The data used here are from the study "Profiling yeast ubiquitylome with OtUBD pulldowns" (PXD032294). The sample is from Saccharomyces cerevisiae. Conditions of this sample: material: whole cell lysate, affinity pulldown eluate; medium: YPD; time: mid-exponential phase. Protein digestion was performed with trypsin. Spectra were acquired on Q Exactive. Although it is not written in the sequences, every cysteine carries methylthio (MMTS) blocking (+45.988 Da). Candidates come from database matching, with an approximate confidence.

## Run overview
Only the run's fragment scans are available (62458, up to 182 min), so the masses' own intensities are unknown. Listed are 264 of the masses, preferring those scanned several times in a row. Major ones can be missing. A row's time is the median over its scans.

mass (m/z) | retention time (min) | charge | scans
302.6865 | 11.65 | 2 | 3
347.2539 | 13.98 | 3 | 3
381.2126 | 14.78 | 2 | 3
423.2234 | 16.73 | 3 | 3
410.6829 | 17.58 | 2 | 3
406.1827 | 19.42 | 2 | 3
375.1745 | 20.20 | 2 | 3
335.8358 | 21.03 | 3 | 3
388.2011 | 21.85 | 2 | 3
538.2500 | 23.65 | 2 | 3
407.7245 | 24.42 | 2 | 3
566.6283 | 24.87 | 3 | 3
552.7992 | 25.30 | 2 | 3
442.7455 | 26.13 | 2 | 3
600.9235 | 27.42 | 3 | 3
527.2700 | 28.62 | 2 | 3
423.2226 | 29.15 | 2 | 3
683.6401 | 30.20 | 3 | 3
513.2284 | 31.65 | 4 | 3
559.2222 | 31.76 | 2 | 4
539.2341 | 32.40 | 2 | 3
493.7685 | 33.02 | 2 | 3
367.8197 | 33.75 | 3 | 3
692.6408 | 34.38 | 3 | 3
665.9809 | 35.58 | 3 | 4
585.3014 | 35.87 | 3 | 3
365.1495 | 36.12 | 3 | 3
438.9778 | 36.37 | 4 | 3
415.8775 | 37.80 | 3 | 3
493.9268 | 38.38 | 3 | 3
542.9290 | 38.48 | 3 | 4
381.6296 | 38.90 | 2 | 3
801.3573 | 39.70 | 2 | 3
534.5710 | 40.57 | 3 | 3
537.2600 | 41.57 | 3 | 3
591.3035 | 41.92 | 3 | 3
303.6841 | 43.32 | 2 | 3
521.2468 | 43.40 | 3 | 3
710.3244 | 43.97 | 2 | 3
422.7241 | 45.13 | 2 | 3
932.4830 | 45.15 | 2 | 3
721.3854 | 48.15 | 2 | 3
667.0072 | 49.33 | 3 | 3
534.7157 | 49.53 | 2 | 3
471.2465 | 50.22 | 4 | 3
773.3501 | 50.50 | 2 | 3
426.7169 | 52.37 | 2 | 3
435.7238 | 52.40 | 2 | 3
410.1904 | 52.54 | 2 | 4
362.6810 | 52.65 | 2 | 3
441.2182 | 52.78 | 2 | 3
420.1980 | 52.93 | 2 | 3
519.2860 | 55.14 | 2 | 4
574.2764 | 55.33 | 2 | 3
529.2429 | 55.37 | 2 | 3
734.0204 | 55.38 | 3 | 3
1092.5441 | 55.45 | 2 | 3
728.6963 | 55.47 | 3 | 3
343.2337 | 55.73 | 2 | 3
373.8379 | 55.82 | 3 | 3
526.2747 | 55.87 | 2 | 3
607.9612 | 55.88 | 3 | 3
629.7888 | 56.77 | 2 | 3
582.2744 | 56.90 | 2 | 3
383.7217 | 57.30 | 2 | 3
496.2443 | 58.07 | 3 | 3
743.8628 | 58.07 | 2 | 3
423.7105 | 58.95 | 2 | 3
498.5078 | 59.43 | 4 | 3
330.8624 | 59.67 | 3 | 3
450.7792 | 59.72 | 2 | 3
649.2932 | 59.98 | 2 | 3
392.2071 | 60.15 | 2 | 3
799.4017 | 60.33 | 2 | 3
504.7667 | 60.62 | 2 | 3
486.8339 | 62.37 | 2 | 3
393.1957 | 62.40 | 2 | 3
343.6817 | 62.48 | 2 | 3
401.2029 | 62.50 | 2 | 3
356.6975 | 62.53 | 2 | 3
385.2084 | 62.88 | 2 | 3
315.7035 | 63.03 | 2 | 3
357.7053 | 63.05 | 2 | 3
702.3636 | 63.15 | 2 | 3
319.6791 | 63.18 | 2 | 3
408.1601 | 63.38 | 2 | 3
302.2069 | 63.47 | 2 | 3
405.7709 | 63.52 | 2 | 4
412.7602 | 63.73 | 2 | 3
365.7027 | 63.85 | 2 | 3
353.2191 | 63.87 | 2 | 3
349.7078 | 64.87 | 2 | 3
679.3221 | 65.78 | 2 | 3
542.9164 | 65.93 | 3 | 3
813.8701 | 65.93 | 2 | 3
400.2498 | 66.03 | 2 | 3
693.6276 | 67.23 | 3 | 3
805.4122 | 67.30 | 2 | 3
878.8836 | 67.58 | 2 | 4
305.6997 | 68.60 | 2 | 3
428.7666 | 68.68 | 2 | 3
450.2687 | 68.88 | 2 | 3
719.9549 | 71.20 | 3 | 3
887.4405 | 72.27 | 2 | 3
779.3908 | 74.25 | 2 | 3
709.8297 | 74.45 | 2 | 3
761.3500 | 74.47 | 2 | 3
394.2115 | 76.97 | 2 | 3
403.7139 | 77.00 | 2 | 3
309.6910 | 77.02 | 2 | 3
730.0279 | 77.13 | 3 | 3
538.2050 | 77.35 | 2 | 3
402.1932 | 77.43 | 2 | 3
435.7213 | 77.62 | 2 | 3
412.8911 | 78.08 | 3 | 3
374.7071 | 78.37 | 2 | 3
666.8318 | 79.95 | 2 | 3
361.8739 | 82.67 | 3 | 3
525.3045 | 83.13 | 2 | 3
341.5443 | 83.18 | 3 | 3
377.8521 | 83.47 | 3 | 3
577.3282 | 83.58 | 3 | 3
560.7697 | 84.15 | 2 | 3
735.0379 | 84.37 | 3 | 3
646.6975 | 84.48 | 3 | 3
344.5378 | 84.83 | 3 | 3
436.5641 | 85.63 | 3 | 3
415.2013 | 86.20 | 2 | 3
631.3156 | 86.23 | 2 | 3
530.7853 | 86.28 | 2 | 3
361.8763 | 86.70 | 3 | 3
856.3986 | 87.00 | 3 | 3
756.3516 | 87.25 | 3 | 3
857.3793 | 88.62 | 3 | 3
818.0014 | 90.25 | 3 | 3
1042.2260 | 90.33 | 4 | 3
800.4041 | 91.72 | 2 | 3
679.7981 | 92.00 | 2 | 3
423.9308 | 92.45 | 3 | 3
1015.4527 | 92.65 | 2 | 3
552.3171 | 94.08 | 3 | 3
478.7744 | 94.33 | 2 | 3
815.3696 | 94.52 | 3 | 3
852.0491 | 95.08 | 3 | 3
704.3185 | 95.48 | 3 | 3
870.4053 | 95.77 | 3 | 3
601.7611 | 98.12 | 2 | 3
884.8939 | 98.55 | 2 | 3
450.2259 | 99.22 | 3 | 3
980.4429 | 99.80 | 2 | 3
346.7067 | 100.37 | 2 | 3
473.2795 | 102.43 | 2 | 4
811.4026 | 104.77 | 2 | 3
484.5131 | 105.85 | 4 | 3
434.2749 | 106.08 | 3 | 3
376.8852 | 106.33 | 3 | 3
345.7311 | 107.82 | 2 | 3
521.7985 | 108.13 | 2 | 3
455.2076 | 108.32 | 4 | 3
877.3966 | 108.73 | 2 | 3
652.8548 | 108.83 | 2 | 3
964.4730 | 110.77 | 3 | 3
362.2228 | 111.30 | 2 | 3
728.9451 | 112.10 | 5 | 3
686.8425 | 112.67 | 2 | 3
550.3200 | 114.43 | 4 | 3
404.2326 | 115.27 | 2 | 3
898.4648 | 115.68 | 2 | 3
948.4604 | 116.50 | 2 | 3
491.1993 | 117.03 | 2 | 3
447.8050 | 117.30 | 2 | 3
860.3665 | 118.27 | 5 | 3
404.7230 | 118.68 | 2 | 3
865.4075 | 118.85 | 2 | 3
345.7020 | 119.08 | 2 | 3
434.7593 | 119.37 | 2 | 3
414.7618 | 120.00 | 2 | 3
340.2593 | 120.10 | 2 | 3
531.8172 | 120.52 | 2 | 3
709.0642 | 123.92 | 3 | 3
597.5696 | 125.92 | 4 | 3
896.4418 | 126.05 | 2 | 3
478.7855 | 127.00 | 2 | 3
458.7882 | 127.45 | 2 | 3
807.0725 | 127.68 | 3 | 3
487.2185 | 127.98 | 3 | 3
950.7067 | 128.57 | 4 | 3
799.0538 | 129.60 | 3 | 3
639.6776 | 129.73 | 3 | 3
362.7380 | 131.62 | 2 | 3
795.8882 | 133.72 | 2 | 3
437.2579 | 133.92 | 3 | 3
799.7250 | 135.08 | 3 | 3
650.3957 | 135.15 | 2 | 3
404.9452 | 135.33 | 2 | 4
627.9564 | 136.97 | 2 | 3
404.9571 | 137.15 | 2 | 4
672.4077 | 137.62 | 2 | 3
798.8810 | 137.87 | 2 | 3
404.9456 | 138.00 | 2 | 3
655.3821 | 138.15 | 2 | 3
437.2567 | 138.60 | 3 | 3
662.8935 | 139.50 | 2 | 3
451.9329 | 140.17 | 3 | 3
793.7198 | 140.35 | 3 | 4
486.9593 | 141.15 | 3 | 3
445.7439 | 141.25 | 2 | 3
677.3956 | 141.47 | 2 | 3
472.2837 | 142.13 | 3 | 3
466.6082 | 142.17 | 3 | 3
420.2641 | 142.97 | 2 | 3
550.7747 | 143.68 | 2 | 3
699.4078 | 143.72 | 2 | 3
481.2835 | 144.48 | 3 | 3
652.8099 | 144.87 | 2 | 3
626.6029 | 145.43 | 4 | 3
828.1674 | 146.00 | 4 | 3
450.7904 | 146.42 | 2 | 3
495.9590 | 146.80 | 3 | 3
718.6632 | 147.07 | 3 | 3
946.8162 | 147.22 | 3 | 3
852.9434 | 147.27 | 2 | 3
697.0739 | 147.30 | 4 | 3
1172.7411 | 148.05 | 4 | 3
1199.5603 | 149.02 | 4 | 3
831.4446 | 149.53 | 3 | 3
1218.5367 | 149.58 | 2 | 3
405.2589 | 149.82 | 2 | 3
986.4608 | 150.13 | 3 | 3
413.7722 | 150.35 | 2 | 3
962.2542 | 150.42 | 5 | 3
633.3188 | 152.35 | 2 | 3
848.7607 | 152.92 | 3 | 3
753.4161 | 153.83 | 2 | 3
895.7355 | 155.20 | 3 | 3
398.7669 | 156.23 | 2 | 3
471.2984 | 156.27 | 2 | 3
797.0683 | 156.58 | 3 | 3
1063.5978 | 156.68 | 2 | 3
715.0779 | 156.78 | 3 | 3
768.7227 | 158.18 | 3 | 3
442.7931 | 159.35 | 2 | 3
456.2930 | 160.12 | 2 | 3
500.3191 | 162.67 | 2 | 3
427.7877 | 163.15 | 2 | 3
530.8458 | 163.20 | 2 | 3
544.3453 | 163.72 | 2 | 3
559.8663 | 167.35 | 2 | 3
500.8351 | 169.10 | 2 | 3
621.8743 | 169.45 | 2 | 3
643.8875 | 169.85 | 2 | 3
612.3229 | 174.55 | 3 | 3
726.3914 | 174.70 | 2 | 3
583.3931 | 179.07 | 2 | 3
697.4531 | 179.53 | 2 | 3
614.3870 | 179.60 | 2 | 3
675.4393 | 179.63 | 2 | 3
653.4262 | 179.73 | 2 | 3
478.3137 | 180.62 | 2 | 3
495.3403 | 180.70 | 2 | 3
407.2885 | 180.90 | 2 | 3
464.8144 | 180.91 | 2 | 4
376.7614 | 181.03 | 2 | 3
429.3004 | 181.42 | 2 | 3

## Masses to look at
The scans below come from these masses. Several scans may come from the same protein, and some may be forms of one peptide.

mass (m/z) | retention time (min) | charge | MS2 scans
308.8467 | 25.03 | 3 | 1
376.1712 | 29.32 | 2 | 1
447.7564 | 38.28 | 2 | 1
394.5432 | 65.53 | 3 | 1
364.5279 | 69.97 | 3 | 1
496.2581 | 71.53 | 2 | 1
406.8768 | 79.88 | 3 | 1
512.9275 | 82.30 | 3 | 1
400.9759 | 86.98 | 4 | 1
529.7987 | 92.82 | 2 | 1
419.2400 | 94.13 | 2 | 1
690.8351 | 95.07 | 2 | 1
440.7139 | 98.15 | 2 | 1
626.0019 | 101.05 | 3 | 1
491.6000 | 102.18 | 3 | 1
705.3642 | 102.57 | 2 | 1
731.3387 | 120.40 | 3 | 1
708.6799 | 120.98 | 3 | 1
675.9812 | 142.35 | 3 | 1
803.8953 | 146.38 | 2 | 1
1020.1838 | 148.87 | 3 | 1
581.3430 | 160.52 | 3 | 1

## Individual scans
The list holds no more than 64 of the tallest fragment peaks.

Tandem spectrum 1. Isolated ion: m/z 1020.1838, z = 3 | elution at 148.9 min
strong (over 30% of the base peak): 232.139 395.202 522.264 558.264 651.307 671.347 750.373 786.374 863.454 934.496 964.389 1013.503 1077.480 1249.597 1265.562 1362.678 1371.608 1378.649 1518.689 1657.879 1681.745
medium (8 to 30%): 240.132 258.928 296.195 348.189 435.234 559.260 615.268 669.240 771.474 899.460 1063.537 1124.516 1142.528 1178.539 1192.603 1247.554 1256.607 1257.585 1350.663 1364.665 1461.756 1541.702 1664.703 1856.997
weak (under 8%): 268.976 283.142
ID: GSLSDSESYIYAKPVVIGEEALVESPYR
Est. probability: 0.90
Alternative assignments: n/a
Peaks accounted for:
435.234 → y3
522.264 → y4
651.307 → y5
750.373 → y6
863.454 → y7
934.496 → y8
1063.537 → y9
1249.597 → y11
1362.678 → y12
1461.756 → y13
1657.879 → y15
1856.997 → y17
240.132 → b3-H2O
296.195 → int PVV
348.189 → int IYA
Probably co-isolated: EFEREDSAITSIYFDNENLDLYYGR, charge 3, m/z 1020.47; its peaks: y2 232.139, y3 395.202, y4 558.264, y5 671.347, y6 786.374, y7 899.460, y8 1013.503, b9 1077.480, b11 1265.562, y11 1371.608, b12 1378.649, b13 1541.702, y13 1681.745

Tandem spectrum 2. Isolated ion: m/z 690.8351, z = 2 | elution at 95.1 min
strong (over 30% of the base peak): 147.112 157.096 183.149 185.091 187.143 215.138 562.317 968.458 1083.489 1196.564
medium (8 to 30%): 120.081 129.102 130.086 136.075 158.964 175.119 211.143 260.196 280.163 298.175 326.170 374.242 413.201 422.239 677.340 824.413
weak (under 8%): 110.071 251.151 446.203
ID: SPLDGSFDTSNLK
Est. probability: 0.99
Alternative assignments: n/a
Peaks accounted for:
147.112 → y1
260.196 → y2
374.242 → y3
562.317 → y5
677.340 → y6
824.413 → y7
968.458 → y9
1083.489 → y10
1196.564 → y11
185.091 → b2
298.175 → b3
413.201 → b4
129.102 → y1-H2O
130.086 → y1-NH3
280.163 → b3-H2O
157.096 → a2
183.149 → int PL-CO
211.143 → int PL
326.170 → int PLD
120.081 → imm F

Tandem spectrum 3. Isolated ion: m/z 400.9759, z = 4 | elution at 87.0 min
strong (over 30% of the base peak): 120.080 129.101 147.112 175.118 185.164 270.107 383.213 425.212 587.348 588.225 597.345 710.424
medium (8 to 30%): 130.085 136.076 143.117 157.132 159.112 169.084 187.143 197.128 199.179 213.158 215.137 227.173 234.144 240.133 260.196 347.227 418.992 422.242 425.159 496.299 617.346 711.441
ID: KEFQGSTILTIAHR
Est. probability: 0.90
Alternative assignments: n/a
Peaks accounted for:
175.118 → y1
383.213 → y3
496.299 → y4
597.345 → y5
710.424 → y6
240.133 → b2-H2O
120.080 → imm F

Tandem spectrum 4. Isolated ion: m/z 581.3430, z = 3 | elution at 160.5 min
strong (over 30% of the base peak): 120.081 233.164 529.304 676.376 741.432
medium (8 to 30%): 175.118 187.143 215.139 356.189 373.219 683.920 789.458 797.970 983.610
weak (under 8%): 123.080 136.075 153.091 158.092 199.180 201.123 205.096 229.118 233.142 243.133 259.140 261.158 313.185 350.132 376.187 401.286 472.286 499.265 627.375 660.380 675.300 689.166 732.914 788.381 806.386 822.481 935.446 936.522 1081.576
ID: FLDLNRPLLMQILR
Est. probability: 0.99
Alternative assignments: n/a
Peaks accounted for:
175.118 → y1
401.286 → y3
660.380 → y5
983.610 → y8
627.375 → y10²⁺
683.920 → y11²⁺
741.432 → y12²⁺
797.970 → y13²⁺
261.158 → b2
376.187 → b3
158.092 → y1-NH3
732.914 → y12-NH3²⁺
789.458 → y13-NH3²⁺
233.164 → a2
201.123 → int LD-CO
229.118 → int LD
120.081 → imm F

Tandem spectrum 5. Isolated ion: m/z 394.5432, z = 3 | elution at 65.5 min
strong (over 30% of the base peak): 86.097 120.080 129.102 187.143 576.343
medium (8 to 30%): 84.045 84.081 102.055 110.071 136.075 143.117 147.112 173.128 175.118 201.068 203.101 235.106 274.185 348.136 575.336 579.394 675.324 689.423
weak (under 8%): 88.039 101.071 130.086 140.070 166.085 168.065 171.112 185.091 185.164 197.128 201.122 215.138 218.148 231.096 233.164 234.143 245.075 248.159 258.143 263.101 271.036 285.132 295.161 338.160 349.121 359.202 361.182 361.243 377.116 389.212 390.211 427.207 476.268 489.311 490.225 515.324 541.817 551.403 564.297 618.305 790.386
ID: TEDFISSVKR
Est. probability: 0.98
Alternative assignments: n/a
Peaks accounted for:
175.118 → y1
489.311 → y4
576.343 → y5
689.423 → y6
476.268 → y8²⁺
231.096 → b2
203.101 → a2
84.045 → imm E-H2O
84.081 → imm K-NH3
86.097 → imm L/I
88.039 → imm D
102.055 → imm E
120.080 → imm F

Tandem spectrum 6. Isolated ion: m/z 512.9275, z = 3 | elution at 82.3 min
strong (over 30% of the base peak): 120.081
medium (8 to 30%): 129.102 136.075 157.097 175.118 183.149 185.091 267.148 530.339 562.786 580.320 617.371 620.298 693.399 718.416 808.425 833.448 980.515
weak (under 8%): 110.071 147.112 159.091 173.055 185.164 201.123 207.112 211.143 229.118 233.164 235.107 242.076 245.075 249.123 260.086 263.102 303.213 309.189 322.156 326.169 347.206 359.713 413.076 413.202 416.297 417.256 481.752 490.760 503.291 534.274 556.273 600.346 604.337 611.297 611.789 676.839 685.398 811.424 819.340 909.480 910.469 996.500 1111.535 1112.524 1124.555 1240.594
Compared with scan 2, this peptide measures about 156.11 Da heavier. Recurring here: scan 2's b2 and b4. Moved by the same mass: that scan's y1 to 303.213 (y2 here), y2 to 416.297 (y3 here), y3 to 530.339 (y4 here), y5 to 718.416 (y6 here), y6 to 833.448 (y7 here).
ID: SPLDGSFDTSNLKR
Est. probability: 0.99
Alternative assignments: n/a
Peaks accounted for:
175.118 → y1
303.213 → y2
416.297 → y3
530.339 → y4
617.371 → y5
309.189 → y5²⁺
718.416 → y6
359.713 → y6²⁺
833.448 → y7
980.515 → y8
490.760 → y8²⁺
534.274 → y9²⁺
1124.555 → y10
562.786 → y10²⁺
620.298 → y11²⁺
676.839 → y12²⁺
185.091 → b2
413.202 → b4
600.346 → y5-NH3
481.752 → y8-H2O²⁺
611.297 → y11-H2O²⁺
611.789 → y11-NH3²⁺
157.097 → a2
173.055 → int DG
183.149 → int PL-CO
201.123 → int LD-CO
207.112 → int SF-CO
211.143 → int PL
229.118 → int LD
235.107 → int SF
242.076 → int DGS-H2O
260.086 → int DGS
263.102 → int FD
326.169 → int PLD
120.081 → imm F
Probably co-isolated: FFEDSTDLYNKR, charge 3, m/z 512.24; its peaks: y3 417.256, y4 580.320, y5 693.399, y6 808.425, y7 909.480, y9 1111.535

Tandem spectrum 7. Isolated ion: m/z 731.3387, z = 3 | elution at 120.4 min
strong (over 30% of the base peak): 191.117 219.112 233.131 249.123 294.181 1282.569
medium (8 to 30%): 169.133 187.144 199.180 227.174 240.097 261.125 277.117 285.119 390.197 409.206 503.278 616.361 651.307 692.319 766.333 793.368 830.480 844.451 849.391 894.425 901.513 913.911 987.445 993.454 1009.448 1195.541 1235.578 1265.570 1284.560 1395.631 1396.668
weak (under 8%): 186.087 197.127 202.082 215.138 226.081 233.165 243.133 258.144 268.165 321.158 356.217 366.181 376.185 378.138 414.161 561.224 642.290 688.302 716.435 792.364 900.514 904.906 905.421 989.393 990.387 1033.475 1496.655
ID: FAFENSTISWDKDNQDFK
Est. probability: 0.99
Alternative assignments: n/a
Peaks accounted for:
294.181 → y2
409.206 → y3
651.307 → y5
766.333 → y6
894.425 → y7
1009.448 → y8
1195.541 → y9
1282.569 → y10
792.364 → y13²⁺
849.391 → y14²⁺
913.911 → y15²⁺
987.445 → y16²⁺
219.112 → b2
366.181 → b3
904.906 → y15-H2O²⁺
191.117 → a2
187.144 → int TI-CO
197.127 → int TI-H2O
202.082 → int NS
215.138 → int TI
249.123 → int FE-CO
277.117 → int FE

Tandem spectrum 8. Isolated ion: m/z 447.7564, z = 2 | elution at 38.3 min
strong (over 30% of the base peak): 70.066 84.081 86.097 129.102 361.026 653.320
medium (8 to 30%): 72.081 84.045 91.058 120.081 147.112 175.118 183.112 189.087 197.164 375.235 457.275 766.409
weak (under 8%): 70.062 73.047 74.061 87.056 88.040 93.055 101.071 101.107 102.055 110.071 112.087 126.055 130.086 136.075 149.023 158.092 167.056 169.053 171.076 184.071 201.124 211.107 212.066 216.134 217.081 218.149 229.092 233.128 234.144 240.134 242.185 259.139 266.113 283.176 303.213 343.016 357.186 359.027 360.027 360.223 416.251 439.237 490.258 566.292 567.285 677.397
ID: KIYDVTR
Est. probability: 0.99
Alternative assignments: n/a
Peaks accounted for:
175.118 → y1
375.235 → y3
490.258 → y4
653.320 → y5
766.409 → y6
242.185 → b2
158.092 → y1-NH3
259.139 → y2-NH3
101.107 → a1
439.237 → prec-NH3²⁺
72.081 → imm V
74.061 → imm T
84.081 → imm K-NH3
86.097 → imm L/I
88.040 → imm D
112.087 → imm R-NH3
136.075 → imm Y

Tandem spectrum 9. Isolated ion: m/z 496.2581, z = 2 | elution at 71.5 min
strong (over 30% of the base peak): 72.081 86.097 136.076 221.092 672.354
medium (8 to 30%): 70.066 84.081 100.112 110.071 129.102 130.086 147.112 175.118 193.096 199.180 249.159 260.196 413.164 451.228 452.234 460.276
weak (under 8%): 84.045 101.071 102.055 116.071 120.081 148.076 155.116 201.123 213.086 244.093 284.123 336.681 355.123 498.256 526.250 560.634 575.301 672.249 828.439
ID: YGVPDAELK
Est. probability: 0.99
Alternative assignments: n/a
Peaks accounted for:
147.112 → y1
260.196 → y2
460.276 → y4
575.301 → y5
672.354 → y6
336.681 → y6²⁺
828.439 → y8
221.092 → b2
129.102 → y1-H2O
130.086 → y1-NH3
193.096 → a2
213.086 → int PD
284.123 → int PDA
413.164 → int PDAE
526.250 → int PDAEL
70.066 → imm P
72.081 → imm V
84.045 → imm E-H2O
84.081 → imm K-NH3
86.097 → imm L/I
102.055 → imm E
136.076 → imm Y

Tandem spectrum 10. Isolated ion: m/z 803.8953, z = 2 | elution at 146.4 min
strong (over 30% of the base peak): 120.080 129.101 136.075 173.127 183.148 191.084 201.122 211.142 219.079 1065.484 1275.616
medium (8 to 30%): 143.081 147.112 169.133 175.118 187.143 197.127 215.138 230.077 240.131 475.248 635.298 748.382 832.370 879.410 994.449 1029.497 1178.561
ID: SMIPLADMLNADTSK
Est. probability: 0.99
Alternative assignments: n/a
Peaks accounted for:
147.112 → y1
635.298 → y6
748.382 → y7
879.410 → y8
994.449 → y9
1065.484 → y10
1178.561 → y11
1275.616 → y12
219.079 → b2
129.101 → y1-H2O
191.084 → a2
183.148 → int IP-CO
211.142 → int IP

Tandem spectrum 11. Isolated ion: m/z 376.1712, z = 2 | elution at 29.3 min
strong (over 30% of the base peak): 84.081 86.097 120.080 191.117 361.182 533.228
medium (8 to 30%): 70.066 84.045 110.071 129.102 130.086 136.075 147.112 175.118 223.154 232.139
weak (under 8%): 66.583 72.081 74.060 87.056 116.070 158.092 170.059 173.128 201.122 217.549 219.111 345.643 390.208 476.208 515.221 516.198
ID: AFGDEGR
Est. probability: 0.99
Alternative assignments: n/a
Peaks accounted for:
175.118 → y1
232.139 → y2
361.182 → y3
476.208 → y4
533.228 → y5
219.111 → b2
158.092 → y1-NH3
515.221 → y5-H2O
516.198 → y5-NH3
191.117 → a2
84.045 → imm E-H2O
120.080 → imm F

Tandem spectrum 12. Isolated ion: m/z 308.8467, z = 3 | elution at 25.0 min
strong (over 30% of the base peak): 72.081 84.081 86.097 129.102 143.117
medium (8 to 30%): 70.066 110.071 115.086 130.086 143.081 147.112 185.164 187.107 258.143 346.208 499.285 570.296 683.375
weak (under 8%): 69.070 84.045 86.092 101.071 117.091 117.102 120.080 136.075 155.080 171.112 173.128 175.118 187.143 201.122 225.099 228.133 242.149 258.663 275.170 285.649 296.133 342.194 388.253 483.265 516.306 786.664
ID: AAVLSHAQK
Est. probability: 0.99
Alternative assignments: n/a
Peaks accounted for:
147.112 → y1
275.170 → y2
346.208 → y3
483.265 → y4
570.296 → y5
285.649 → y5²⁺
683.375 → y6
342.194 → y6²⁺
143.081 → b2
242.149 → b3
129.102 → y1-H2O
130.086 → y1-NH3
258.143 → y2-NH3
115.086 → a2
143.117 → int AV-CO
171.112 → int AV
173.128 → int LS-CO
201.122 → int LS
225.099 → int SH
296.133 → int SHA
72.081 → imm V
84.045 → imm Q-NH3
84.081 → imm K-NH3
86.097 → imm L/I
101.071 → imm Q
110.071 → imm H

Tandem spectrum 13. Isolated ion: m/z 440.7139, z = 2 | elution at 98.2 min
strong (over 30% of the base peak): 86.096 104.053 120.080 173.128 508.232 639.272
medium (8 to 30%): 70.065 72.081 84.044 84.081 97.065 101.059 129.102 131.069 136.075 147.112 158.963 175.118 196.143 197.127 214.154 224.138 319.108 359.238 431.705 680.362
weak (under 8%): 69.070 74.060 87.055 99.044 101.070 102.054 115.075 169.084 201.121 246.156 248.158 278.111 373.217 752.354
ID: QLMCLAR
Est. probability: 0.99
Alternative assignments: n/a
Peaks accounted for:
175.118 → y1
246.156 → y2
359.238 → y3
508.232 → y4
639.272 → y5
752.354 → y6
224.138 → b2-H2O
101.070 → a1
214.154 → a2
431.705 → prec-H2O²⁺
84.044 → imm Q-NH3
86.096 → imm L/I
104.053 → imm M

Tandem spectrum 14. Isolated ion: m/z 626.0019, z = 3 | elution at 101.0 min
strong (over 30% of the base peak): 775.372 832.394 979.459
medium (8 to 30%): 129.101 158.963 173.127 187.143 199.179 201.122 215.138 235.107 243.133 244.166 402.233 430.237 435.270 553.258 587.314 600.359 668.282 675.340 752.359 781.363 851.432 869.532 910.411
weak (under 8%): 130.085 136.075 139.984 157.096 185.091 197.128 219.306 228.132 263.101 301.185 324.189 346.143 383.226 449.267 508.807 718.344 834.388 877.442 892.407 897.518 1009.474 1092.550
ID: RPFKAPSLFGGMGQTGPK
Est. probability: 0.99
Alternative assignments: n/a
Peaks accounted for:
244.166 → y2
301.185 → y3
402.233 → y4
587.314 → y6
718.344 → y7
775.372 → y8
832.394 → y9
979.459 → y10
1092.550 → y11
600.359 → b5
897.518 → b8
449.267 → b8²⁺
129.101 → y1-H2O
130.085 → y1-NH3
851.432 → y17-H2O²⁺
383.226 → b3-H2O
869.532 → a8
157.096 → int PS-CO
173.127 → int SL-CO
185.091 → int PS
201.122 → int SL

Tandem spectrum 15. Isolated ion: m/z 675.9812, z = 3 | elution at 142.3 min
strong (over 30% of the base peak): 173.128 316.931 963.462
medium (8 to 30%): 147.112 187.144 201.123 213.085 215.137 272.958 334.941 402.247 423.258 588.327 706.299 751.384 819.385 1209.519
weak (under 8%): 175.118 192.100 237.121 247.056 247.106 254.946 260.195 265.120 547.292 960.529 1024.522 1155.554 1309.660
ID: SIYTGMAM(ox)MGFM(ox)HLYLK
Est. probability: 0.45
Alternative assignments: SIYTGM(ox)AMMGFM(ox)HLYLK [0.35]; SIYTGMAMM(ox)GFM(ox)HLYLK [0.10]
Same sequence; the site is what is uncertain.
Peaks accounted for, taking the likeliest candidate:
147.112 → y1
260.195 → y2
423.258 → y3
1024.522 → y8
1155.554 → y9
201.123 → b2
960.529 → y8-CH4SO
173.128 → a2

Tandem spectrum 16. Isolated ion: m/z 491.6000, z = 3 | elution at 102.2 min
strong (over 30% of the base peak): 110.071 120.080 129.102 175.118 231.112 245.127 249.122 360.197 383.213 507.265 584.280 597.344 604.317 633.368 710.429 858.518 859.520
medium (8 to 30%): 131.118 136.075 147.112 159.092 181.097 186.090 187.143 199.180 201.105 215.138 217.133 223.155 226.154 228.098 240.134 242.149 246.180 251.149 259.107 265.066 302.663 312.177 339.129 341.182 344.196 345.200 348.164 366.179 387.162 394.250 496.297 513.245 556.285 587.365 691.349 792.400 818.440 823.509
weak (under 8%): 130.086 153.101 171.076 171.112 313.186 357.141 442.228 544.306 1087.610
Against scan 3, this peptide measures about 128.10 Da lighter. The peaks in common include scan 3's y1, y3, y4, y5 and y6.
ID: EFQGSTILTIAHR
Est. probability: 0.99
Alternative assignments: n/a
Peaks accounted for:
175.118 → y1
312.177 → y2
383.213 → y3
496.297 → y4
597.344 → y5
710.429 → y6
823.509 → y7
259.107 → b2-H2O
387.162 → b3-H2O
249.122 → a2
110.071 → imm H
120.080 → imm F

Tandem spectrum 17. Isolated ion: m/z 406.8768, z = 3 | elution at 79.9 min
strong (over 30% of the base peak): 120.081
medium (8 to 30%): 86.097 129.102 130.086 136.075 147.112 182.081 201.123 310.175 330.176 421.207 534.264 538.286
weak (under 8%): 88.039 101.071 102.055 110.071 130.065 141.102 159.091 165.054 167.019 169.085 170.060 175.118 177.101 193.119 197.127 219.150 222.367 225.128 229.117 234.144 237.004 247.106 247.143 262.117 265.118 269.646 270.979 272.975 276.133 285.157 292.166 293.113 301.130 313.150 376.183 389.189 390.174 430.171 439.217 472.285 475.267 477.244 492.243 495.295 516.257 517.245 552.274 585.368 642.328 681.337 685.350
ID: KSNFGFVEYK
Est. probability: 0.99
Alternative assignments: n/a
Peaks accounted for:
147.112 → y1
310.175 → y2
439.217 → y3
538.286 → y4
269.646 → y4²⁺
685.350 → y5
330.176 → b3
477.244 → b4
534.264 → b5
681.337 → b6
129.102 → y1-H2O
130.086 → y1-NH3
292.166 → y2-H2O
421.207 → y3-H2O
313.150 → b3-NH3
516.257 → b5-H2O
201.123 → int VE-CO
219.150 → int FV-CO
229.117 → int VE
247.143 → int FV
262.117 → int NF
265.118 → int EY-CO
293.113 → int EY
376.183 → int FVE
102.055 → imm E
120.081 → imm F
136.075 → imm Y

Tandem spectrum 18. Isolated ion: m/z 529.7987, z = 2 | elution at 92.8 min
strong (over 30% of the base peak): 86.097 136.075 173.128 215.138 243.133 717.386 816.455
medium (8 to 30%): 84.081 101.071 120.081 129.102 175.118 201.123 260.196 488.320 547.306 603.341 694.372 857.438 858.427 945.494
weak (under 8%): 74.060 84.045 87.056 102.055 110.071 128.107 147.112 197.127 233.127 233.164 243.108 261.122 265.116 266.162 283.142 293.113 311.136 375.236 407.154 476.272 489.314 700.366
ID: IEVNDLSLR
Est. probability: 0.90
Alternative assignments: n/a
Peaks accounted for:
175.118 → y1
375.236 → y3
488.320 → y4
603.341 → y5
717.386 → y6
816.455 → y7
945.494 → y8
243.133 → b2
700.366 → y6-NH3
215.138 → a2
173.128 → int LS-CO
201.123 → int LS
84.045 → imm E-H2O
86.097 → imm L/I
87.056 → imm N
102.055 → imm E

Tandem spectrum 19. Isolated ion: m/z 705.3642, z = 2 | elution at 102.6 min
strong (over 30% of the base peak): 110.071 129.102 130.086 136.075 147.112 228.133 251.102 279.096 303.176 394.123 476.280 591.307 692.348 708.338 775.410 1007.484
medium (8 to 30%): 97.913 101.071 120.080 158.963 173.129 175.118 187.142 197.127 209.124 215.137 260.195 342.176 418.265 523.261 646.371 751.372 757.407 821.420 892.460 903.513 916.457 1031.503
ID: DYDLKEIDSAIK
Est. probability: 0.99
Alternative assignments: n/a
Peaks accounted for:
147.112 → y1
260.195 → y2
418.265 → y4
646.371 → y6
775.410 → y7
903.513 → y8
279.096 → b2
394.123 → b3
129.102 → y1-H2O
130.086 → y1-NH3
757.407 → y7-H2O
251.102 → a2
136.075 → imm Y

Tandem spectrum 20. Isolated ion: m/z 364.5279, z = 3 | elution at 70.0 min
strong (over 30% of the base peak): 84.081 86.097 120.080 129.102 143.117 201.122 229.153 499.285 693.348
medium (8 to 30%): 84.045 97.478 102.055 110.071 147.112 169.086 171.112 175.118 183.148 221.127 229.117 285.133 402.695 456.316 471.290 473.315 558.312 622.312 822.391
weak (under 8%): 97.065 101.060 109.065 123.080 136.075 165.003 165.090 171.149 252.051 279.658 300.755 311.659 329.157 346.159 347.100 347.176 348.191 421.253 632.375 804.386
ID: AVVEACGLKR
Est. probability: 0.99
Alternative assignments: n/a
Peaks accounted for:
175.118 → y1
473.315 → y4
622.312 → y5
311.659 → y5²⁺
693.348 → y6
347.176 → y6²⁺
822.391 → y7
171.112 → b2
804.386 → y7-H2O
402.695 → y7-H2O²⁺
143.117 → a2
84.045 → imm E-H2O
84.081 → imm K-NH3
86.097 → imm L/I
102.055 → imm E

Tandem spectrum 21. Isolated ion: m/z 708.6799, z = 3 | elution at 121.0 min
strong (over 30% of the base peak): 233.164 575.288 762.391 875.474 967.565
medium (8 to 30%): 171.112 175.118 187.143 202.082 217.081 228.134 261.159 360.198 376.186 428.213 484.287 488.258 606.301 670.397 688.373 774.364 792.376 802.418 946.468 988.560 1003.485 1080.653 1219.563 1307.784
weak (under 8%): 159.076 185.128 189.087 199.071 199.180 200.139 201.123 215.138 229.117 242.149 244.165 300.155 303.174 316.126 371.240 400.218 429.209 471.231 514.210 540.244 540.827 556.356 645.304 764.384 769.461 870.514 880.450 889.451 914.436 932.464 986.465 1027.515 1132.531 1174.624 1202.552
ID: FLDLSSEISEGGSNLSQGQR
Est. probability: 0.99
Alternative assignments: n/a
Peaks accounted for:
175.118 → y1
303.174 → y2
360.198 → y3
488.258 → y4
575.288 → y5
688.373 → y6
802.418 → y7
889.451 → y8
946.468 → y9
1003.485 → y10
1132.531 → y11
1219.563 → y12
261.159 → b2
376.186 → b3
792.376 → b7
471.231 → y4-NH3
986.465 → y10-NH3
774.364 → b7-H2O
233.164 → a2
764.384 → a7
189.087 → int SE-CO
199.071 → int SE-H2O
200.139 → int NL-CO
201.123 → int LS
202.082 → int SN
217.081 → int SE
228.134 → int NL
229.117 → int LD
316.126 → int GGSN

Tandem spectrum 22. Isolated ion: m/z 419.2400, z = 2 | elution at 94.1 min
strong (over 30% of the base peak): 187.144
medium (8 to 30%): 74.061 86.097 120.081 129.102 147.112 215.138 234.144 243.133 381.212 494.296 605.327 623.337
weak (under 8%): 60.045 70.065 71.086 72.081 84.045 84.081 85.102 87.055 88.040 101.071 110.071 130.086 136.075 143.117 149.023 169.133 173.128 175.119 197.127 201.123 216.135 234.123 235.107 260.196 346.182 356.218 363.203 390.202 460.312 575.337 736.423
ID: TLELFSK
Est. probability: 0.99
Alternative assignments: n/a
Peaks accounted for:
147.112 → y1
234.144 → y2
381.212 → y3
494.296 → y4
623.337 → y5
736.423 → y6
215.138 → b2
129.102 → y1-H2O
130.086 → y1-NH3
216.135 → y2-H2O
363.203 → y3-H2O
605.327 → y5-H2O
197.127 → b2-H2O
74.061 → a1
187.144 → a2
235.107 → int FS
243.133 → int LE
356.218 → int LEL
390.202 → int ELF
60.045 → imm S
84.045 → imm E-H2O
84.081 → imm K-NH3
86.097 → imm L/I
120.081 → imm F

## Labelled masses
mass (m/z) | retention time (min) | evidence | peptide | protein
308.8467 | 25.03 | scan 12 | AAVLSHAQK | UTP25
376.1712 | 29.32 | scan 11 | AFGDEGR | YBT1
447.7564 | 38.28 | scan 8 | KIYDVTR | SCS7
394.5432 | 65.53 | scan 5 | TEDFISSVKR | TAT2
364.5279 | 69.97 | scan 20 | AVVEACGLKR | YBT1
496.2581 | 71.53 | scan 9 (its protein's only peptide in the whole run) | YGVPDAELK | DGA1 (rests on one peptide)
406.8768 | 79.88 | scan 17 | KSNFGFVEYK | TAT2
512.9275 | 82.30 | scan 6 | SPLDGSFDTSNLKR | TAT2
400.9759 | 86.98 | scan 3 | KEFQGSTILTIAHR | YBT1
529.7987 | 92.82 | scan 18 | IEVNDLSLR | YBT1
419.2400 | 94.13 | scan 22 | TLELFSK | SCS7
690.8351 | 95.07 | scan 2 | SPLDGSFDTSNLK | TAT2
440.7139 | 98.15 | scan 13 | QLMCLAR | YBT1
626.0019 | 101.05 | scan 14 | RPFKAPSLFGGMGQTGPK | PHO88
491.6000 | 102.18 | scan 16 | EFQGSTILTIAHR | YBT1
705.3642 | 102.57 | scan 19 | DYDLKEIDSAIK | PHO88
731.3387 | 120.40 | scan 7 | FAFENSTISWDKDNQDFK | YBT1
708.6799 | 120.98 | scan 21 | FLDLSSEISEGGSNLSQGQR | YBT1
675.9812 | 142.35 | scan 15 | SIYTGMAM(ox)MGFM(ox)HLYLK (site uncertain) | PHO88
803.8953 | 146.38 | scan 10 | SMIPLADMLNADTSK | RKM4
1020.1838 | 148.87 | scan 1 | GSLSDSESYIYAKPVVIGEEALVESPYR | UTP25
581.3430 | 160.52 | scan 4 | FLDLNRPLLMQILR | SCS7

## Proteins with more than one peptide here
- Scans 1 and 12: 2 peptides of U3 small nucleolar RNA-associated protein 25 (UTP25, P40498). These scans cover residues 193-220 and 707-715 of its 721 residues.
- Scans 2, 5, 6 and 17: 4 peptides of Tryptophan permease (TAT2, P38967). These scans cover residues 2-11, 20-29 and 67-80 of its 592 residues.
- Scans 3, 7, 11, 13, 16, 18, 20 and 21: 8 peptides of ATP-dependent bile acid permease (YBT1, P32386). These scans cover residues 694-711, 806-815, 1256-1262, 1381-1389, 1525-1551 and 1583-1596 of its 1661 residues.
- Scans 4, 8 and 22: 3 peptides of Ceramide very long chain fatty acid hydroxylase SCS7 (SCS7, Q03529). These scans cover residues 8-14, 34-40 and 147-160 of its 384 residues.
- Scans 14, 15 and 19: 3 peptides of SRP-independent targeting protein 3 (PHO88, P38264). These scans cover residues 86-114 and 151-168 of its 188 residues.